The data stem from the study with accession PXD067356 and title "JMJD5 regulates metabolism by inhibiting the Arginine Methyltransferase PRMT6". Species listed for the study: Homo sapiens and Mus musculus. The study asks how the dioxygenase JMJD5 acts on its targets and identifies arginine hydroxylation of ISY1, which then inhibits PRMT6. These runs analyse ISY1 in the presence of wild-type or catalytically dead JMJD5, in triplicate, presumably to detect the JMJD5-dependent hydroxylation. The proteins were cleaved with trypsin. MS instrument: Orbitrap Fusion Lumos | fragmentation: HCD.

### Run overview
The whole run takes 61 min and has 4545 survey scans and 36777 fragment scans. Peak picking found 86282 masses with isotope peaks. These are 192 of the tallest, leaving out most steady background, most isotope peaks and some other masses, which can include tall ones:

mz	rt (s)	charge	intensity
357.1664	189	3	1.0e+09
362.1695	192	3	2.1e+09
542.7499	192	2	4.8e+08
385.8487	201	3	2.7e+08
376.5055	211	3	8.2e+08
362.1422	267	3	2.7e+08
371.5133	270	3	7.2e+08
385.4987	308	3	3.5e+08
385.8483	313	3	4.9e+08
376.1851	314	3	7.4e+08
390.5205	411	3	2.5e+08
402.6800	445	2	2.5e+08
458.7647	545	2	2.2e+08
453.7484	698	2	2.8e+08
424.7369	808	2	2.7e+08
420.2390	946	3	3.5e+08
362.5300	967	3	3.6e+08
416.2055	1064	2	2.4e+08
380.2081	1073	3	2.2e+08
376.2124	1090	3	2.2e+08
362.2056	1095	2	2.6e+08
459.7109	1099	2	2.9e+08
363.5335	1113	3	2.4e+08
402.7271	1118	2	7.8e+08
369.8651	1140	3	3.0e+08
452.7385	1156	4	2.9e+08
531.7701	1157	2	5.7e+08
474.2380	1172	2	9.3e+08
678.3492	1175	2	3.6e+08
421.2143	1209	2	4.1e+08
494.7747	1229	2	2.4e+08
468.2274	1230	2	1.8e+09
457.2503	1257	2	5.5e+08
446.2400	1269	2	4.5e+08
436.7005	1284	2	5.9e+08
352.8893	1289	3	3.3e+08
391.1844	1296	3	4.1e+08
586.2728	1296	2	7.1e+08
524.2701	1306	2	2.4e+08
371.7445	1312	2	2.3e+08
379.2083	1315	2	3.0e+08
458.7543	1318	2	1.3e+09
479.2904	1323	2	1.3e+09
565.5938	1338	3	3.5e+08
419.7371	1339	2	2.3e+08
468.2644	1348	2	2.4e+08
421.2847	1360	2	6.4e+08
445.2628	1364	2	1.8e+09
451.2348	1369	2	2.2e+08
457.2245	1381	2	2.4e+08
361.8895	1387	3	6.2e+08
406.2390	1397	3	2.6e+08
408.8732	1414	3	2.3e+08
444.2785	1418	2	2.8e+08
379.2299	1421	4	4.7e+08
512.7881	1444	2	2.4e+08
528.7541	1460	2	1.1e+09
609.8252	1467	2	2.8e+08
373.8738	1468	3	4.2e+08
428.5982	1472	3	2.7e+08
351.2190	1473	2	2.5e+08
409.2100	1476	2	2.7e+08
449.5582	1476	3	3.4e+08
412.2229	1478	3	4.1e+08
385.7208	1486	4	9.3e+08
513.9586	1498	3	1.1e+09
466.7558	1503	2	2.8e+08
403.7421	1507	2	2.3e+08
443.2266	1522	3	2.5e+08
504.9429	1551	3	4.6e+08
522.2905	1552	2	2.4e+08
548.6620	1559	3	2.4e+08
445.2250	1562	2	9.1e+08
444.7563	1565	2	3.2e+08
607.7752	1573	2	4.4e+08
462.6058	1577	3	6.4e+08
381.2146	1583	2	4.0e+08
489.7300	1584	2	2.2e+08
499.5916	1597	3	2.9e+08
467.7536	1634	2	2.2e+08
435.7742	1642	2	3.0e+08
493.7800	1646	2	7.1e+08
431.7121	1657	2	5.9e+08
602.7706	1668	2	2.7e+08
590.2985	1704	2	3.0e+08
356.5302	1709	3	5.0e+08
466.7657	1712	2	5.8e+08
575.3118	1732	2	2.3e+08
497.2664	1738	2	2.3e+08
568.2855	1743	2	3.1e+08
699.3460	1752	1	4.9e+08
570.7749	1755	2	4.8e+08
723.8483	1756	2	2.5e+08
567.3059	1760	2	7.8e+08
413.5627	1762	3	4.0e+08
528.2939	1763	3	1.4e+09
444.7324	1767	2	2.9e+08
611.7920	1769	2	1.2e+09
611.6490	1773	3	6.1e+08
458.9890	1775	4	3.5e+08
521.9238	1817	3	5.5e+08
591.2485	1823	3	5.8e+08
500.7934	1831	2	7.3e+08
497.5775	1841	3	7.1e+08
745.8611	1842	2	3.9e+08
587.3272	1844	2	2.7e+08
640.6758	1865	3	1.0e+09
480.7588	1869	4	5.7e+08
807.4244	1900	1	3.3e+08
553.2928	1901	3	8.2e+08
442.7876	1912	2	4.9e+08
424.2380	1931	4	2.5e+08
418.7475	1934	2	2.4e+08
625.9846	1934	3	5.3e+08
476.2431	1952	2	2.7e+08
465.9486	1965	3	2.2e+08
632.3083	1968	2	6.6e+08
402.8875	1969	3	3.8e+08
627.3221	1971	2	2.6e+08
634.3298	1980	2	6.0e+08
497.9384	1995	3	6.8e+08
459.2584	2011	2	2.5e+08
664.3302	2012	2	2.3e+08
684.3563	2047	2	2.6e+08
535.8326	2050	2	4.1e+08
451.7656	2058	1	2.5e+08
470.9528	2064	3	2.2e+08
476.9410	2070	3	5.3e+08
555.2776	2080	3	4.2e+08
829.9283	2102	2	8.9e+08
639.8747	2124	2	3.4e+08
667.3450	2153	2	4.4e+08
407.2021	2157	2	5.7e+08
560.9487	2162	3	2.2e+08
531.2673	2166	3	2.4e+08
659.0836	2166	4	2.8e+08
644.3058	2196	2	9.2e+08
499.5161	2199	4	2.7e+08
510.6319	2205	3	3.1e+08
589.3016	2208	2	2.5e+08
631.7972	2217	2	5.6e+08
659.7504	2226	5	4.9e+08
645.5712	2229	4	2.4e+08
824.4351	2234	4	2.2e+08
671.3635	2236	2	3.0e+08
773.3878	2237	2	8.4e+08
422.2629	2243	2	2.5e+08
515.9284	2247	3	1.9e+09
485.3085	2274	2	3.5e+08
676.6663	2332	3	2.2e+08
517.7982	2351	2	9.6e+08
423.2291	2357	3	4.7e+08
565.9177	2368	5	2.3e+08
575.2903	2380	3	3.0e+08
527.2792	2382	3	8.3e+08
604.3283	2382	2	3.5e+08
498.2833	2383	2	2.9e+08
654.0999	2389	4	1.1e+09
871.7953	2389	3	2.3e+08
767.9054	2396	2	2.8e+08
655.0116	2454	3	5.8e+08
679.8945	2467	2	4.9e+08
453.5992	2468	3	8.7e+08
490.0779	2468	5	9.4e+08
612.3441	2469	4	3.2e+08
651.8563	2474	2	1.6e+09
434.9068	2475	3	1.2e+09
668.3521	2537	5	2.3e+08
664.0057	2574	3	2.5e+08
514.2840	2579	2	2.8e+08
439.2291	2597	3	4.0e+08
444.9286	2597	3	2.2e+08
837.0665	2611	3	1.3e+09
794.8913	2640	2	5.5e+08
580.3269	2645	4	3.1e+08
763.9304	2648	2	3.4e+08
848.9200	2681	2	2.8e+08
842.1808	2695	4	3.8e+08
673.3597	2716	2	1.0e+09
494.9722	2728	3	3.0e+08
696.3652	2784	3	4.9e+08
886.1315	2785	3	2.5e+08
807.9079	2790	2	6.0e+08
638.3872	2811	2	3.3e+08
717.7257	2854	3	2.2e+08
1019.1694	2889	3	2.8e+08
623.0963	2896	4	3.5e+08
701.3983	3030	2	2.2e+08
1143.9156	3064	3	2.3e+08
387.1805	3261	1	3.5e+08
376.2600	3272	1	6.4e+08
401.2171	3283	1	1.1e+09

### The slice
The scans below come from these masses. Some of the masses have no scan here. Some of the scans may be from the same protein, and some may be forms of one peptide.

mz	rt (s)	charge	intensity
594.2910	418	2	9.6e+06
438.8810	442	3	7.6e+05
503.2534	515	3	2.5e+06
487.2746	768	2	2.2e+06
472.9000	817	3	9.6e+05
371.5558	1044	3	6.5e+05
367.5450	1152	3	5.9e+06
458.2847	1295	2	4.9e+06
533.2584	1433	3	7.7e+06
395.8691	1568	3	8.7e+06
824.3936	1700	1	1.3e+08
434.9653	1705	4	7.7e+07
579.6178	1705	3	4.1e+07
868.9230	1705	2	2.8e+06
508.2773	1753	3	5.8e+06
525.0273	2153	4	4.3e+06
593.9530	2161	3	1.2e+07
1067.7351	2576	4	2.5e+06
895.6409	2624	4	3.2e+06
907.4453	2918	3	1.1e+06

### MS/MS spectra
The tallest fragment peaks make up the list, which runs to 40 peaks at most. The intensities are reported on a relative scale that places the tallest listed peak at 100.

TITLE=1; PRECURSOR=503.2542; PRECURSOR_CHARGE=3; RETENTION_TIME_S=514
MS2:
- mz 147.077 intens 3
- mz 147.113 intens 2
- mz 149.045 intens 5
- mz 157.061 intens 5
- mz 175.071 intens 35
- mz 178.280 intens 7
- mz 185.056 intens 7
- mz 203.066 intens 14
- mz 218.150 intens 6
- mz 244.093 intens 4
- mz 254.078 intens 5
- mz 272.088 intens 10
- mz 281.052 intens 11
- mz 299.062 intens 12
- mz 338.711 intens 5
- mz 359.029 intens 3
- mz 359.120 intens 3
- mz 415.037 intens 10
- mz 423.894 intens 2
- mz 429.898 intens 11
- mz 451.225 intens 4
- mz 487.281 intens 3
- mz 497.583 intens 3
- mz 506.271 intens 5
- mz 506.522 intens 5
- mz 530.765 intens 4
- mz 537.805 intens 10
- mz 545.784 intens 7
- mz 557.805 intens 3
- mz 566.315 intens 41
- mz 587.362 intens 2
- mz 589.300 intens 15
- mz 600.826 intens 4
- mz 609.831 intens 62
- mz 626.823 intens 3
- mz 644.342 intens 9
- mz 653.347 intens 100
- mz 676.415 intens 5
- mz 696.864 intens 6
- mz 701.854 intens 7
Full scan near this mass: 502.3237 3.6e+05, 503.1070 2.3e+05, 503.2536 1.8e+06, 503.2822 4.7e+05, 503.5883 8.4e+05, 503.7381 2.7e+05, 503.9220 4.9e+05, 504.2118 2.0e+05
Ranked matches:
#1 DSSSGTERTGGRLGK, 0.99
Protein: Chromodomain-helicase-DNA-binding protein 1 (CHD1, O14646)
Fragment matches: 147.113 is y1+, 175.071 is a2+, 185.056 is b2-H2O+, 203.066 is b2+, 272.088 is b3-H2O+, 359.120 is b4-H2O+, 487.281 is y9++, 497.583 is prec-NH3+++, 537.805 is y10++, 557.805 is y11-NH3++, 566.315 is y11++, 587.362 is y6+, 600.826 is y12-H2O++, 609.831 is y12++, 644.342 is y13-H2O++, 653.347 is y13++, 696.864 is y14++

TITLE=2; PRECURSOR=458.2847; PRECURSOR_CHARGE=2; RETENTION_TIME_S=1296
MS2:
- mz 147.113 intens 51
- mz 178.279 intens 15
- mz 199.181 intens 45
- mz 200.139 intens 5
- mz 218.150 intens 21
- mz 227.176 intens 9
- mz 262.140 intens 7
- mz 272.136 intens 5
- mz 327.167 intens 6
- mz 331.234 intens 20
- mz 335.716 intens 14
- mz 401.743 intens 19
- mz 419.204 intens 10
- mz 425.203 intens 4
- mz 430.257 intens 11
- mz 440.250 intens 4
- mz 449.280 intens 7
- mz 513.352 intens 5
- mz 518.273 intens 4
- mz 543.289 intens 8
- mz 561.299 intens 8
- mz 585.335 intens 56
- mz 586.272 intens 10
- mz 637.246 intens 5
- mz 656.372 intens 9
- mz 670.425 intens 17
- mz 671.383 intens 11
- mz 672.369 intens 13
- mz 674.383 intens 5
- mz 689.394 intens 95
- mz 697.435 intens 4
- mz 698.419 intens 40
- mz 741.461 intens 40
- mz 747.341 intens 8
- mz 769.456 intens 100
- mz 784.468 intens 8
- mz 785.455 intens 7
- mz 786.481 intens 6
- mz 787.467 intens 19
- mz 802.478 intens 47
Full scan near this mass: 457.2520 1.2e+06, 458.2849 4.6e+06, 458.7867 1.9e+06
Ranked matches:
#1 LLSRDLAK, 0.99
Protein: Chromodomain-helicase-DNA-binding protein 1 (CHD1, O14646)
Fragment matches: 147.113 is y1+, 199.181 is a2+, 200.139 is y2-H2O+, 218.150 is y2+, 227.176 is b2+, 272.136 is RD internal, 331.234 is y3+, 401.743 is y7++, 449.280 is prec-H2O++, 585.335 is b5+, 670.425 is a6+, 671.383 is y6-H2O+, 672.369 is y6-NH3+, 689.394 is y6+, 698.419 is b6+, 741.461 is a7+, 769.456 is b7+, 784.468 is y7-H2O+, 785.455 is y7-NH3+, 802.478 is y7+

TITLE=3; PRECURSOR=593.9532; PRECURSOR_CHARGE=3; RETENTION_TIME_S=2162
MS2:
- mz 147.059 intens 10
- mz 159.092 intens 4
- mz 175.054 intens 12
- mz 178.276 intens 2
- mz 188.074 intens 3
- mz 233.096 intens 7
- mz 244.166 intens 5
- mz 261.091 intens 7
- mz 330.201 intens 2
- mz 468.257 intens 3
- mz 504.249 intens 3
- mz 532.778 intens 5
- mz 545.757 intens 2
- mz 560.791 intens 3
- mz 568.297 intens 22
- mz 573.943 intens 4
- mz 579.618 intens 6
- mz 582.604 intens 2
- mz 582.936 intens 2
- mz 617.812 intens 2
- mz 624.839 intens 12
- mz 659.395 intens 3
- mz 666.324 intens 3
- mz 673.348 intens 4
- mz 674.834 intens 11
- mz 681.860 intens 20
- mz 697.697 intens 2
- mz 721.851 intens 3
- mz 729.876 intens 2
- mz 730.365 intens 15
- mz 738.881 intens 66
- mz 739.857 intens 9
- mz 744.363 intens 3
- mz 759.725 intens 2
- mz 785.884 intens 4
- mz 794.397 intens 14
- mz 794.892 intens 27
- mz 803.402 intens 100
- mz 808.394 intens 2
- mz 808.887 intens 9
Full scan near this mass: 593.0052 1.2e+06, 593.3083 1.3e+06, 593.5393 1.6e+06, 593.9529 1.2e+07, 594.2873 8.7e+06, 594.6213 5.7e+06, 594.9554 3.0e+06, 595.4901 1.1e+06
Ranked matches:
#1 (+43.01)-MENNLAEFERRAEK, 0.90
Protein: HAUS augmin-like complex subunit 8 (HAUS8, Q9BT25)
Fragment matches: 147.059 is a1+, 175.054 is b1+, 330.201 is y5++, 468.257 is y7++, 532.778 is y8++, 568.297 is y9++, 624.839 is y10++, 659.395 is y5+, 673.348 is y11-NH3++, 681.860 is y11++, 729.876 is y12-H2O++, 730.365 is y12-NH3++, 738.881 is y12++, 794.397 is y13-H2O++, 794.892 is y13-NH3++, 803.402 is y13++

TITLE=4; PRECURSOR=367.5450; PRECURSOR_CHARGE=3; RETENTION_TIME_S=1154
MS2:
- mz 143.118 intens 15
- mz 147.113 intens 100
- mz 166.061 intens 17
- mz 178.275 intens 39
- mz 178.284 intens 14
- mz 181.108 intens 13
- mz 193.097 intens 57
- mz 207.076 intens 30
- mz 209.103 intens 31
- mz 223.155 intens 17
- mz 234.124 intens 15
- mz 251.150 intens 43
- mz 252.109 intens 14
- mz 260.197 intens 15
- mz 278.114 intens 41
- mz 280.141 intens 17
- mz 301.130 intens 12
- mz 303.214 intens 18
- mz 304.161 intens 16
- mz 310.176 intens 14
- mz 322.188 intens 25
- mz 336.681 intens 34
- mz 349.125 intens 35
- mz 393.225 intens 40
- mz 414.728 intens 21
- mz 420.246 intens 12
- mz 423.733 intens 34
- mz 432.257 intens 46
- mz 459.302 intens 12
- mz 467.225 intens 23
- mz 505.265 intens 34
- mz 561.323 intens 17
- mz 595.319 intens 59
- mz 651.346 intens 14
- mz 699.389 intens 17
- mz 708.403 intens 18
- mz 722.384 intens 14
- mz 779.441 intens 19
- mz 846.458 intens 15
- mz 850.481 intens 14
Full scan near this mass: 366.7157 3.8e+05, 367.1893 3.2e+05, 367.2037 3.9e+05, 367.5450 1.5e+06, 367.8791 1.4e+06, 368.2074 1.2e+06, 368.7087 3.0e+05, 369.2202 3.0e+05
Ranked matches:
#1 LHAALYERK, 0.99
Protein: Tubulin polyglutamylase TTLL5 (TTLL5, Q6EMB2)
Fragment matches: 147.113 is y1+, 223.155 is a2+, 251.150 is b2+, 280.141 is HAA internal, 303.214 is y2+, 322.188 is b3+, 393.225 is b4+, 432.257 is y3+, 595.319 is y4+, 708.403 is y5+, 779.441 is y6+, 850.481 is y7+

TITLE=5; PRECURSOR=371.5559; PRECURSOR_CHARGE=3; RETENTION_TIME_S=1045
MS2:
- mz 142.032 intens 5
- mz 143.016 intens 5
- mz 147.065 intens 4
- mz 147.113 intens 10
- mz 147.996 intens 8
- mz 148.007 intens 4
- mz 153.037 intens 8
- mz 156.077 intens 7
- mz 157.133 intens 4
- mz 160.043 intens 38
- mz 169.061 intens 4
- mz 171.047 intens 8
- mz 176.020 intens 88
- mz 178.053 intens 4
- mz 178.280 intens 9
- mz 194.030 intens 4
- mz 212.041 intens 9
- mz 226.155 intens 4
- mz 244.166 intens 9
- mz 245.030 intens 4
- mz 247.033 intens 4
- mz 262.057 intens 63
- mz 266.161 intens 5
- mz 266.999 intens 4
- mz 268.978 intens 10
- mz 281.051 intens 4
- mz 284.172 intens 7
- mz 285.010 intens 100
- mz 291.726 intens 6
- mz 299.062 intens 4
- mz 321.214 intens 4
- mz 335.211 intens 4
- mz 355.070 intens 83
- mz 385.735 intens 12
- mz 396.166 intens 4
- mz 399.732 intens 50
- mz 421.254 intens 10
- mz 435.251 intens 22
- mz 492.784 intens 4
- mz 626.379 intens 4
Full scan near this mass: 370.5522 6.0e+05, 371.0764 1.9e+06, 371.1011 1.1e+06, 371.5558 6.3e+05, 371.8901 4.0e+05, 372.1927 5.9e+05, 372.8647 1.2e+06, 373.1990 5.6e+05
Ranked matches:
#1 RRLGSVEAPK, 0.90
Protein: 28S rRNA (cytosine(4447)-C(5))-methyltransferase (NOP2, P46087)
Fragment matches: 147.113 is y1+, 226.155 is y2-H2O+, 244.166 is y2+, 335.211 is b6++, 399.732 is b7++, 435.251 is b8++

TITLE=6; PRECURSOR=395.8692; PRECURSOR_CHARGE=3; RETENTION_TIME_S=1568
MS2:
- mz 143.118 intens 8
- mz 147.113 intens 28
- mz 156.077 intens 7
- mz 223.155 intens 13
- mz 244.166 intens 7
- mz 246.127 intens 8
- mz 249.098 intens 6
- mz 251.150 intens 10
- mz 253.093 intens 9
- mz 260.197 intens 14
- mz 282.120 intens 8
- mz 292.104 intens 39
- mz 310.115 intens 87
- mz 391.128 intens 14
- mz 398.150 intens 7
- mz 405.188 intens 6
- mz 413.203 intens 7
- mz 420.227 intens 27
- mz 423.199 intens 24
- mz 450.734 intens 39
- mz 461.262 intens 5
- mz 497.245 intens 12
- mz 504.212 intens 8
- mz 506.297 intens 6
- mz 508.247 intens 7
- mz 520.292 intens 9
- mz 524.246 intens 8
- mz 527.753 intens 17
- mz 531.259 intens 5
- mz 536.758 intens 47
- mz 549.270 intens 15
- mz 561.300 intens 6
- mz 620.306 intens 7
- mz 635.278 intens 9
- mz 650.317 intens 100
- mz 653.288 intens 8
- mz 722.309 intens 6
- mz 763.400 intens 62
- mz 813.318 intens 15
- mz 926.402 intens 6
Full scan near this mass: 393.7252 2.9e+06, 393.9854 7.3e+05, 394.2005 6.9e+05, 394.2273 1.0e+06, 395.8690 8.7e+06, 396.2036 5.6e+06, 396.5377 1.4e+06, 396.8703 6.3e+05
Ranked matches:
#1 IGDHITEC(+57.02)LK, 0.99
Protein: Chromodomain-helicase-DNA-binding protein 1 (CHD1, O14646)
Fragment matches: 143.118 is a2+, 147.113 is y1+, 223.155 is HI-CO internal, 251.150 is HI internal, 253.093 is DH internal, 260.197 is y2+, 310.115 is GDH internal, 391.128 is TEC(+57.02) internal, 405.188 is b4-H2O+, 420.227 is y3+, 423.199 is b4+, 450.734 is y7++, 504.212 is ITEC(+57.02) internal, 508.247 is y8++, 527.753 is y9-H2O++, 531.259 is y4-H2O+, 536.758 is y9++, 549.270 is y4+, 650.317 is y5+, 763.400 is y6+, 926.402 is b8+

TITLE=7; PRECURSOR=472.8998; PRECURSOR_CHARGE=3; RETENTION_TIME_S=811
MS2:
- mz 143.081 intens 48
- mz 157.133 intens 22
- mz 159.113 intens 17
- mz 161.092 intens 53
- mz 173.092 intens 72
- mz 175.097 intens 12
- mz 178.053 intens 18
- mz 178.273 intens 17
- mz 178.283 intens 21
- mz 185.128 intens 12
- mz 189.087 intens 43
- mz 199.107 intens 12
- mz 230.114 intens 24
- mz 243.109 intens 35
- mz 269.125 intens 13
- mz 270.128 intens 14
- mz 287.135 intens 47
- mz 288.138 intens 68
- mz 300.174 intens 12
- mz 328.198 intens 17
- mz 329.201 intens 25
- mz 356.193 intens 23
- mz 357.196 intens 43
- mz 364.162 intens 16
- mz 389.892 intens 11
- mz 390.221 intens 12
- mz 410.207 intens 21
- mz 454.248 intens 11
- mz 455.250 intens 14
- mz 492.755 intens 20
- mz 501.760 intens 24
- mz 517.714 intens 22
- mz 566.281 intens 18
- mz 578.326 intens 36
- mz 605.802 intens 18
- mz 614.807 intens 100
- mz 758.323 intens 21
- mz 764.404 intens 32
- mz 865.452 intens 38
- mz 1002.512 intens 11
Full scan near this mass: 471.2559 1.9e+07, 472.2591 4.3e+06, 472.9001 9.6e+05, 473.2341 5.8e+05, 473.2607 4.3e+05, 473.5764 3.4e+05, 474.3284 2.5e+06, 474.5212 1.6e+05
Ranked matches:
#1 STPEHTWSSRKT, 0.99
Protein: Chromodomain-helicase-DNA-binding protein 1 (CHD1, O14646)
Fragment matches: 161.092 is a2+, 189.087 is b2+, 364.162 is PEH internal, 410.207 is y10+++, 492.755 is y8-H2O++, 501.760 is y8++, 566.281 is y9++, 578.326 is y5+, 605.802 is y10-H2O++, 614.807 is y10++, 764.404 is y6+, 865.452 is y7+, 1002.512 is y8+

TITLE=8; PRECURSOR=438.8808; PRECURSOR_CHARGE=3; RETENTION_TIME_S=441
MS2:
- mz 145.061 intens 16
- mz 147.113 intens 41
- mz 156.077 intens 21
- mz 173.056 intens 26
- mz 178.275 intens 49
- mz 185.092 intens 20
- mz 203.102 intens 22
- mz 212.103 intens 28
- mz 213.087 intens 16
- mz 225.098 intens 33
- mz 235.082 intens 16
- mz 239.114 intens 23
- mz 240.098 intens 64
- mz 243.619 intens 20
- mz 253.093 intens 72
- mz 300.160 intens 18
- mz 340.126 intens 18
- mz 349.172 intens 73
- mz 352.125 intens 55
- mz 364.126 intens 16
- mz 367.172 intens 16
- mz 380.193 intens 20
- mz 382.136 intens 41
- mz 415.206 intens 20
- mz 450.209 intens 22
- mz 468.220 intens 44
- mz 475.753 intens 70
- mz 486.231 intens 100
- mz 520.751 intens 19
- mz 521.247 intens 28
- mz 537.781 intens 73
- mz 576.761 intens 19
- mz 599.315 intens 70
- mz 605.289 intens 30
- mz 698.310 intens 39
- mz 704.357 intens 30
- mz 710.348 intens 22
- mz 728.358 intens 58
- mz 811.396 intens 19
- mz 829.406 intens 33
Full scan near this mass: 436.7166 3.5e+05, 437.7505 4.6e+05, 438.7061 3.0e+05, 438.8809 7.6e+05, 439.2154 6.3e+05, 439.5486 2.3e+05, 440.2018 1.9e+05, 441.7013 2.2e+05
Ranked matches:
#1 QQQTTEIHSDK, 0.99
Protein: Tubulin polyglutamylase TTLL5 (TTLL5, Q6EMB2)
Fragment matches: 147.113 is y1+, 185.092 is TT-H2O internal, 203.102 is TT internal, 225.098 is HS internal, 239.114 is b2-H2O+, 240.098 is b2-NH3+, 243.619 is y4++, 300.160 is y5++, 340.126 is HSD internal, 349.172 is y3+, 367.172 is b3-H2O+, 380.193 is EIH internal, 415.206 is y7++, 468.220 is b4-H2O+, 486.231 is b4+, 520.751 is y9-H2O++, 521.247 is y9-NH3++, 599.315 is y5+, 698.310 is b6-H2O+, 710.348 is y6-H2O+, 728.358 is y6+, 811.396 is b7-H2O+, 829.406 is b7+

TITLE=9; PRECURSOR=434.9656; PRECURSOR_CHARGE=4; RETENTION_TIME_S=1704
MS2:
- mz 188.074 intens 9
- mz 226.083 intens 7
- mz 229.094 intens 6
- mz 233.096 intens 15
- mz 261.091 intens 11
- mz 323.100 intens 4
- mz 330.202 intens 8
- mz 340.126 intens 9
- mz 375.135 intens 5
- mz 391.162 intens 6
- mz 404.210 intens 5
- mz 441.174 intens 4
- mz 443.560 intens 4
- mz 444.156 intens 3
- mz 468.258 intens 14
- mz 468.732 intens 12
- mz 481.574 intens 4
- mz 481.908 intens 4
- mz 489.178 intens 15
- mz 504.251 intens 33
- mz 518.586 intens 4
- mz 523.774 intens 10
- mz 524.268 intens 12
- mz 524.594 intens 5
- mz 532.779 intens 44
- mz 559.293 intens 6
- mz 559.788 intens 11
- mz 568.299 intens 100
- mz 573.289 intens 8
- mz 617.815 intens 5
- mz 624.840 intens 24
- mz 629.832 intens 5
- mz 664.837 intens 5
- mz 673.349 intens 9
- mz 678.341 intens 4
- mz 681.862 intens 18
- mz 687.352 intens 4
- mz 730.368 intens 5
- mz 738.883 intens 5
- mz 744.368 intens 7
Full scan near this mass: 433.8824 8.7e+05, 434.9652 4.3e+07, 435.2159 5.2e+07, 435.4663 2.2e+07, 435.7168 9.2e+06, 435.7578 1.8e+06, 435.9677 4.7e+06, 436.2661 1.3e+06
Compared with scan 3, this peptide measures about 43.00 Da lighter. The peaks in common include that scan's y5++, y7++, y8++, y9++, y10++, y11++ and y12++.
Ranked matches:
#1 MENNLAEFERRAEK, 0.99
Protein: HAUS augmin-like complex subunit 8 (HAUS8, Q9BT25)
Fragment matches: 229.094 is NN internal, 233.096 is a2+, 261.091 is b2+, 330.202 is y5++, 375.135 is b3+, 468.258 is y7++, 489.178 is b4+, 523.774 is y8-H2O++, 524.268 is y8-NH3++, 532.779 is y8++, 559.293 is y9-H2O++, 559.788 is y9-NH3++, 568.299 is y9++, 624.840 is y10++, 673.349 is y11-NH3++, 681.862 is y11++, 730.368 is y12-NH3++, 738.883 is y12++

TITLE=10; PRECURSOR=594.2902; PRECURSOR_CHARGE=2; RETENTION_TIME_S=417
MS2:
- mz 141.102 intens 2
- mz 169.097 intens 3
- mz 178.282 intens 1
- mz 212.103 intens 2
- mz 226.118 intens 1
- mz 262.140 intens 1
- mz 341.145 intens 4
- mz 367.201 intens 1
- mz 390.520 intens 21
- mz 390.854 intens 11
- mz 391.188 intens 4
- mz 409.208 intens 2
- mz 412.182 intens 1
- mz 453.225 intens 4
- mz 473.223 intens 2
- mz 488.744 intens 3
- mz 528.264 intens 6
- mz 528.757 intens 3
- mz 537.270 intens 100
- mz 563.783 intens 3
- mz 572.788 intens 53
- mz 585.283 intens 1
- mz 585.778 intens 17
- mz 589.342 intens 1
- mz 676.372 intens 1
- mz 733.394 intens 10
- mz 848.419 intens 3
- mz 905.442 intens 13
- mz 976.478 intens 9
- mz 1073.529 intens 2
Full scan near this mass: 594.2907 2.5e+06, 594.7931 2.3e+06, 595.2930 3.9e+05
Ranked matches:
#1 (+43.01)-APAGDGSQTRGK, 0.85
Protein: HAUS augmin-like complex subunit 8 (HAUS8, Q9BT25)
Fragment matches: 141.102 is PA-CO internal, 169.097 is PA internal, 212.103 is b2+, 226.118 is PAG internal, 341.145 is PAGD internal, 367.201 is y7++, 453.225 is y9++, 488.744 is y10++, 528.264 is y11-H2O++, 528.757 is y11-NH3++, 537.270 is y11++, 585.283 is prec-H2O++, 585.778 is prec-NH3++, 589.342 is y5+, 676.372 is y6+, 733.394 is y7+, 848.419 is y8+, 905.442 is y9+, 976.478 is y10+, 1073.529 is y11+

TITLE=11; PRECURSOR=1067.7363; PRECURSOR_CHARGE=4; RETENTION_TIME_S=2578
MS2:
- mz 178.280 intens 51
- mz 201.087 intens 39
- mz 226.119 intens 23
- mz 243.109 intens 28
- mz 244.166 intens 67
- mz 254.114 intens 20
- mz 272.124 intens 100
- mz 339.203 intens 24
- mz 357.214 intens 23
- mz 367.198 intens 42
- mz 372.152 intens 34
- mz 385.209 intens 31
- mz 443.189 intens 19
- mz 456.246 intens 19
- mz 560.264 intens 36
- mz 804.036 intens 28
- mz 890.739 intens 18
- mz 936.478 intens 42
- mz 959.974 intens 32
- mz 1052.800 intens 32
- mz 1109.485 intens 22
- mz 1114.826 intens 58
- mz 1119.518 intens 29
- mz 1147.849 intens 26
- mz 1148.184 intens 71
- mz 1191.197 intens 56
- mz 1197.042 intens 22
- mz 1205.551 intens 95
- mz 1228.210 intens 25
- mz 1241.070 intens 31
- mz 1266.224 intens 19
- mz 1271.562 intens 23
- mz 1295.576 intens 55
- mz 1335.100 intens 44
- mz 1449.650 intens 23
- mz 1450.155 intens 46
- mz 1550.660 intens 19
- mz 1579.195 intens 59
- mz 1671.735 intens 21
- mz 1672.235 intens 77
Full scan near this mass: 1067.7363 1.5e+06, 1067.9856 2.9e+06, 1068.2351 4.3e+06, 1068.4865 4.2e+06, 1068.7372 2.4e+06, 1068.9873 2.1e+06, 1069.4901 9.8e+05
Ranked matches:
#1 EAALANQEVWEETQGMAPPSRWYFNQDSAC(+57.02)RESGGAPK, 0.90
Protein: HAUS augmin-like complex subunit 8 (HAUS8, Q9BT25)
Fragment matches: 201.087 is b2+, 226.119 is GAP internal, 243.109 is NQ internal, 244.166 is y2+, 254.114 is b3-H2O+, 272.124 is b3+, 357.214 is a4+, 367.198 is b4-H2O+, 372.152 is NQE internal, 385.209 is b4+, 443.189 is ANQE internal, 456.246 is b5+, 560.264 is y11++, 804.036 is y21+++, 1052.800 is y28+++, 1114.826 is y29+++, 1119.518 is y11+, 1147.849 is y30+++, 1148.184 is y30+++ iso1, 1197.042 is y21-NH3++, 1205.551 is y21++, 1241.070 is y22++, 1271.562 is y33+++, 1335.100 is y24++, 1449.650 is y26++, 1450.155 is y26++ iso1, 1671.735 is y29++, 1672.235 is y29++ iso1

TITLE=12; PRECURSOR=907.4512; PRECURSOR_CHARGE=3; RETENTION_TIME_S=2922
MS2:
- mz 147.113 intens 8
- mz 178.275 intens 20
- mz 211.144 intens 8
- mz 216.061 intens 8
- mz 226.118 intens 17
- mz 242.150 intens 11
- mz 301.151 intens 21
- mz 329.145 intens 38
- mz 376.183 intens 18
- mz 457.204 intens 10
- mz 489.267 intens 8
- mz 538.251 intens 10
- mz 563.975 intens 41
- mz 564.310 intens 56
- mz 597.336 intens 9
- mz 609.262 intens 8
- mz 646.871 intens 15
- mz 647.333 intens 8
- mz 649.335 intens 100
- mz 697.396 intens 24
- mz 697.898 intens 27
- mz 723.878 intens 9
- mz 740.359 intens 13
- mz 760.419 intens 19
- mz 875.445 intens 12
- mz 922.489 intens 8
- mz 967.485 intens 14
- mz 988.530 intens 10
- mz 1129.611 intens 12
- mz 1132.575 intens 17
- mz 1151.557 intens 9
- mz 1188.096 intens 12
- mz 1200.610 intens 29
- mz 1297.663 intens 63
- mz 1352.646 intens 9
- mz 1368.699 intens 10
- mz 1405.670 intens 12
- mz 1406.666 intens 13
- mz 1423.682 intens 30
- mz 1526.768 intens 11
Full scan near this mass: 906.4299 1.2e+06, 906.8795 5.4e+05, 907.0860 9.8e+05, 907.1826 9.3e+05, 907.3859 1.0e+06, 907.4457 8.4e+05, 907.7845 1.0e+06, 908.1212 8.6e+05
Ranked matches:
#1 (+43.01)-GDLQSTLLEGHGTAPPDLDLSAINDK, 0.85
Protein: HAUS augmin-like complex subunit 8 (HAUS8, Q9BT25)
Fragment matches: 147.113 is y1+, 216.061 is b2+, 242.150 is LQ internal, 301.151 is a3+, 329.145 is b3+, 376.183 is y3+, 457.204 is b4+, 489.267 is y4+, 538.251 is PPDLD internal, 647.333 is y6+, 649.335 is y12++, 740.359 is b7-H2O+, 760.419 is y7+, 875.445 is y8+, 988.530 is y9+, 1132.575 is y22++, 1188.096 is y23-NH3++, 1200.610 is y11+, 1297.663 is y12+, 1352.646 is b13+, 1368.699 is y13+, 1405.670 is b14-H2O+, 1406.666 is b14-NH3+, 1423.682 is b14+, 1526.768 is y15+

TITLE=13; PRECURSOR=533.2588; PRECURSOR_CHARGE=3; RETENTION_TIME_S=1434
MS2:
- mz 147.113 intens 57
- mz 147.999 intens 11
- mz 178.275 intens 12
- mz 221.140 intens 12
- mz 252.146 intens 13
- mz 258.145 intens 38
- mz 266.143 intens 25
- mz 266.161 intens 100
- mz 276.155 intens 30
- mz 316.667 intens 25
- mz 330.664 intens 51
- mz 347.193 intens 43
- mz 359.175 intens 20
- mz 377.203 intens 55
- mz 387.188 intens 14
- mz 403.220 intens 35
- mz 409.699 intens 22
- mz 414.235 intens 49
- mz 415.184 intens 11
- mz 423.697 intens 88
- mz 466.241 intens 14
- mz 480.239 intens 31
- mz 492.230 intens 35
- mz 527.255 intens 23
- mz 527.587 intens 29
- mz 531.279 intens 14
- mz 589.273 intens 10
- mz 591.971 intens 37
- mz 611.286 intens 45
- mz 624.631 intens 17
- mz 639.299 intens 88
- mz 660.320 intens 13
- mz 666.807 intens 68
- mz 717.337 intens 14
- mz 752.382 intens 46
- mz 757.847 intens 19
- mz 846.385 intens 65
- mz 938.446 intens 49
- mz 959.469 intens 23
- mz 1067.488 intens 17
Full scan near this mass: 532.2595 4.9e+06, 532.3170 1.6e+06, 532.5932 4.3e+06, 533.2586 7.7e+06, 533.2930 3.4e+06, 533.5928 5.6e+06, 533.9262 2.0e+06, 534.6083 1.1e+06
Ranked matches:
#1 (+42.01)-STTVNVDSLAEYEK, 0.90
Protein: 1-phosphatidylinositol 4,5-bisphosphate phosphodiesterase gamma-2 (PLCG2, P16885)
Fragment matches: 147.113 is y1+, 258.145 is y2-H2O+, 276.155 is y2+, 387.188 is DSLA internal, 414.235 is TVNV internal, 527.255 is y9++, 527.587 is prec-NH3+++, 639.299 is y5+, 752.382 is y6+, 846.385 is b8+, 959.469 is b9+

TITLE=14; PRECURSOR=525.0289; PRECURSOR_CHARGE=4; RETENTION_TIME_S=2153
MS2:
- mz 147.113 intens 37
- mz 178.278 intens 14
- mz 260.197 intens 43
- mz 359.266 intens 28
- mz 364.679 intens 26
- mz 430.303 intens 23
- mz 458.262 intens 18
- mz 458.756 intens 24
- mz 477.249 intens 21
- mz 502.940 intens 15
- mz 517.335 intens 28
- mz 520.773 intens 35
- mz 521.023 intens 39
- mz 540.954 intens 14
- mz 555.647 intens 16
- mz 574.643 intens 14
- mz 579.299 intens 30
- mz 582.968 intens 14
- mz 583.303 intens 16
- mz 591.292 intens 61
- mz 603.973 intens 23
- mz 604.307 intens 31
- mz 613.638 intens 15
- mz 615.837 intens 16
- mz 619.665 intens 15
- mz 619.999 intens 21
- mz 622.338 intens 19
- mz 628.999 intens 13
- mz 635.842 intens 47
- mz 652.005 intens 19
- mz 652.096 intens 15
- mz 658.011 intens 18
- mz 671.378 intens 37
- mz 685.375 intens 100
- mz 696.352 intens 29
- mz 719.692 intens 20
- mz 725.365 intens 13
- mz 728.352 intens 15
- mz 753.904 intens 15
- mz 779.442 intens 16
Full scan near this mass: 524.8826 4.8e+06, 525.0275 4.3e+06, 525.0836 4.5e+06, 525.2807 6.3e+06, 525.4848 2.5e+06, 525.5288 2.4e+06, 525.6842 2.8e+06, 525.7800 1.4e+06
Ranked matches:
#1 SETDLRRLGELVHNGC(+57.02)IK, 0.90
Protein: Chromodomain-helicase-DNA-binding protein 1 (CHD1, O14646)
Fragment matches: 147.113 is y1+, 260.197 is y2+, 364.679 is y6++, 477.249 is y4+, 502.940 is b13+++, 520.773 is prec-NH3++++, 521.023 is prec-NH3++++ iso1, 540.954 is b14+++, 555.647 is y14+++, 579.299 is b10++, 591.292 is y5+, 635.842 is b11++, 685.375 is b12++, 728.352 is y6+, 753.904 is b13++

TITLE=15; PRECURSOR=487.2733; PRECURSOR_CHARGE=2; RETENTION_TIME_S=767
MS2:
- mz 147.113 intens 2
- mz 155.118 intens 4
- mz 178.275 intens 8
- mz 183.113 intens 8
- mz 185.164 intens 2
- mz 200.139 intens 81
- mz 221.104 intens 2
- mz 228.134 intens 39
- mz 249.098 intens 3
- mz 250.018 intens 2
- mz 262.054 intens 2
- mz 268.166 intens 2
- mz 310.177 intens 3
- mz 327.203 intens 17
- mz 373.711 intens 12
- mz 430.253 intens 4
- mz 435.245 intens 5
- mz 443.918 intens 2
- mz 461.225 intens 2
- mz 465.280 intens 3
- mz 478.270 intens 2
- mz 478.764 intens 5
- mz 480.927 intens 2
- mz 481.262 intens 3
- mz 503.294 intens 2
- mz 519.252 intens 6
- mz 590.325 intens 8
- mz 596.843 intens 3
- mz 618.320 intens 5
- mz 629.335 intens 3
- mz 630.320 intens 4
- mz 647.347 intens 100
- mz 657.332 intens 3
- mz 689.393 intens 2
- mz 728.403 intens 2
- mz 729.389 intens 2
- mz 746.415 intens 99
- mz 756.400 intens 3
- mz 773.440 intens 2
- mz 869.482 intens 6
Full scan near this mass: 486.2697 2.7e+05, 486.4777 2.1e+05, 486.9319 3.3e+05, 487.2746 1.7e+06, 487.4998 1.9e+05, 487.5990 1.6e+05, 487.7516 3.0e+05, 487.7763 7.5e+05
Ranked matches:
#1 NLVGSAREK, 0.99
Protein: Tubulin polyglutamylase TTLL5 (TTLL5, Q6EMB2)
Fragment matches: 147.113 is y1+, 200.139 is a2+, 228.134 is b2+, 310.177 is b3-NH3+, 327.203 is b3+, 373.711 is y7++, 430.253 is y8++, 478.270 is prec-H2O++, 478.764 is prec-NH3++, 503.294 is y4+, 590.325 is y5+, 629.335 is y6-H2O+, 630.320 is y6-NH3+, 647.347 is y6+, 728.403 is y7-H2O+, 729.389 is y7-NH3+, 746.415 is y7+

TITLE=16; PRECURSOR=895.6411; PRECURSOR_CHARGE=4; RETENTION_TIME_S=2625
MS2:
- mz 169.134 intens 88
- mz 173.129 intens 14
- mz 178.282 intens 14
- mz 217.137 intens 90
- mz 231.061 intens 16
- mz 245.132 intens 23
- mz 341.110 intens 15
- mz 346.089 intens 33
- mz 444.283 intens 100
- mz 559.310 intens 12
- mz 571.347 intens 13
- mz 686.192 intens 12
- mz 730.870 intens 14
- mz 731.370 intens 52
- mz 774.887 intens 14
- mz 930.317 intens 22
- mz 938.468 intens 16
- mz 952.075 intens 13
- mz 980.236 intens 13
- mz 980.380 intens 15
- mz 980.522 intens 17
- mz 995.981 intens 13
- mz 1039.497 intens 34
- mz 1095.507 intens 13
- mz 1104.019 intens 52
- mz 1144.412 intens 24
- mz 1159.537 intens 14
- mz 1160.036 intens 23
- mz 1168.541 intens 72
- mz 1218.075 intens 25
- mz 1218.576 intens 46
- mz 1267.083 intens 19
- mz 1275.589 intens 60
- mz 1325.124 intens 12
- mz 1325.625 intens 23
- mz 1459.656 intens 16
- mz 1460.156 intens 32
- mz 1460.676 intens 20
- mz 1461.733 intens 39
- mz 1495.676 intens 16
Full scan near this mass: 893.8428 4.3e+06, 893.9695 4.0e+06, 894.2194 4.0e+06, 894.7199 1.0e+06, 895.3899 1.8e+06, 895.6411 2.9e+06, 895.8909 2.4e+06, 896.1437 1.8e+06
Ranked matches: not identified

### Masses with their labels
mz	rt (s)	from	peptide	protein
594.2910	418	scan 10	(+43.01)-APAGDGSQTRGK	HAUS8
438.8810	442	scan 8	QQQTTEIHSDK	TTLL5
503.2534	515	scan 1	DSSSGTERTGGRLGK	CHD1
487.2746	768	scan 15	NLVGSAREK	TTLL5
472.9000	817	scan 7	STPEHTWSSRKT	CHD1
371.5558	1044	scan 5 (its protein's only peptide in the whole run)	RRLGSVEAPK	NOP2 (rests on one peptide)
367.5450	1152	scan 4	LHAALYERK	TTLL5
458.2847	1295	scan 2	LLSRDLAK	CHD1
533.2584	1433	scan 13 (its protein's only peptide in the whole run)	(+42.01)-STTVNVDSLAEYEK	PLCG2 (rests on one peptide)
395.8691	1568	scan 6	IGDHITEC(+57.02)LK	CHD1
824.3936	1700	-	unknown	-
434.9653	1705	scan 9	MENNLAEFERRAEK	HAUS8
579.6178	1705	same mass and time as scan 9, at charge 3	MENNLAEFERRAEK	HAUS8
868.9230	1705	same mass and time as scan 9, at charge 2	MENNLAEFERRAEK	HAUS8
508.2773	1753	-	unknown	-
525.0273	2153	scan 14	SETDLRRLGELVHNGC(+57.02)IK	CHD1
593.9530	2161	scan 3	(+43.01)-MENNLAEFERRAEK	HAUS8
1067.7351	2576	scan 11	EAALANQEVWEETQGMAPPSRWYFNQDSAC(+57.02)RESGGAPK	HAUS8
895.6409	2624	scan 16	unknown	-
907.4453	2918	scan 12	(+43.01)-GDLQSTLLEGHGTAPPDLDLSAINDK	HAUS8

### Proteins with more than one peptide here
- Scans 1, 2, 6, 7 and 14: 5 peptides of Chromodomain-helicase-DNA-binding protein 1 (CHD1, O14646). These scans cover residues 1161-1178, 1182-1196, 1312-1319, 1454-1463 and 1699-1710 of its 1710 residues.
- Scans 3, 9, 10, 11 and 12: 4 peptides of HAUS augmin-like complex subunit 8 (HAUS8, Q9BT25). These scans cover residues 50-61, 85-110, 163-176 and 325-362 of its 410 residues.
- Scans 4, 8 and 15: 3 peptides of Tubulin polyglutamylase TTLL5 (TTLL5, Q6EMB2). These scans cover residues 441-449, 537-545 and 855-865 of its 1281 residues.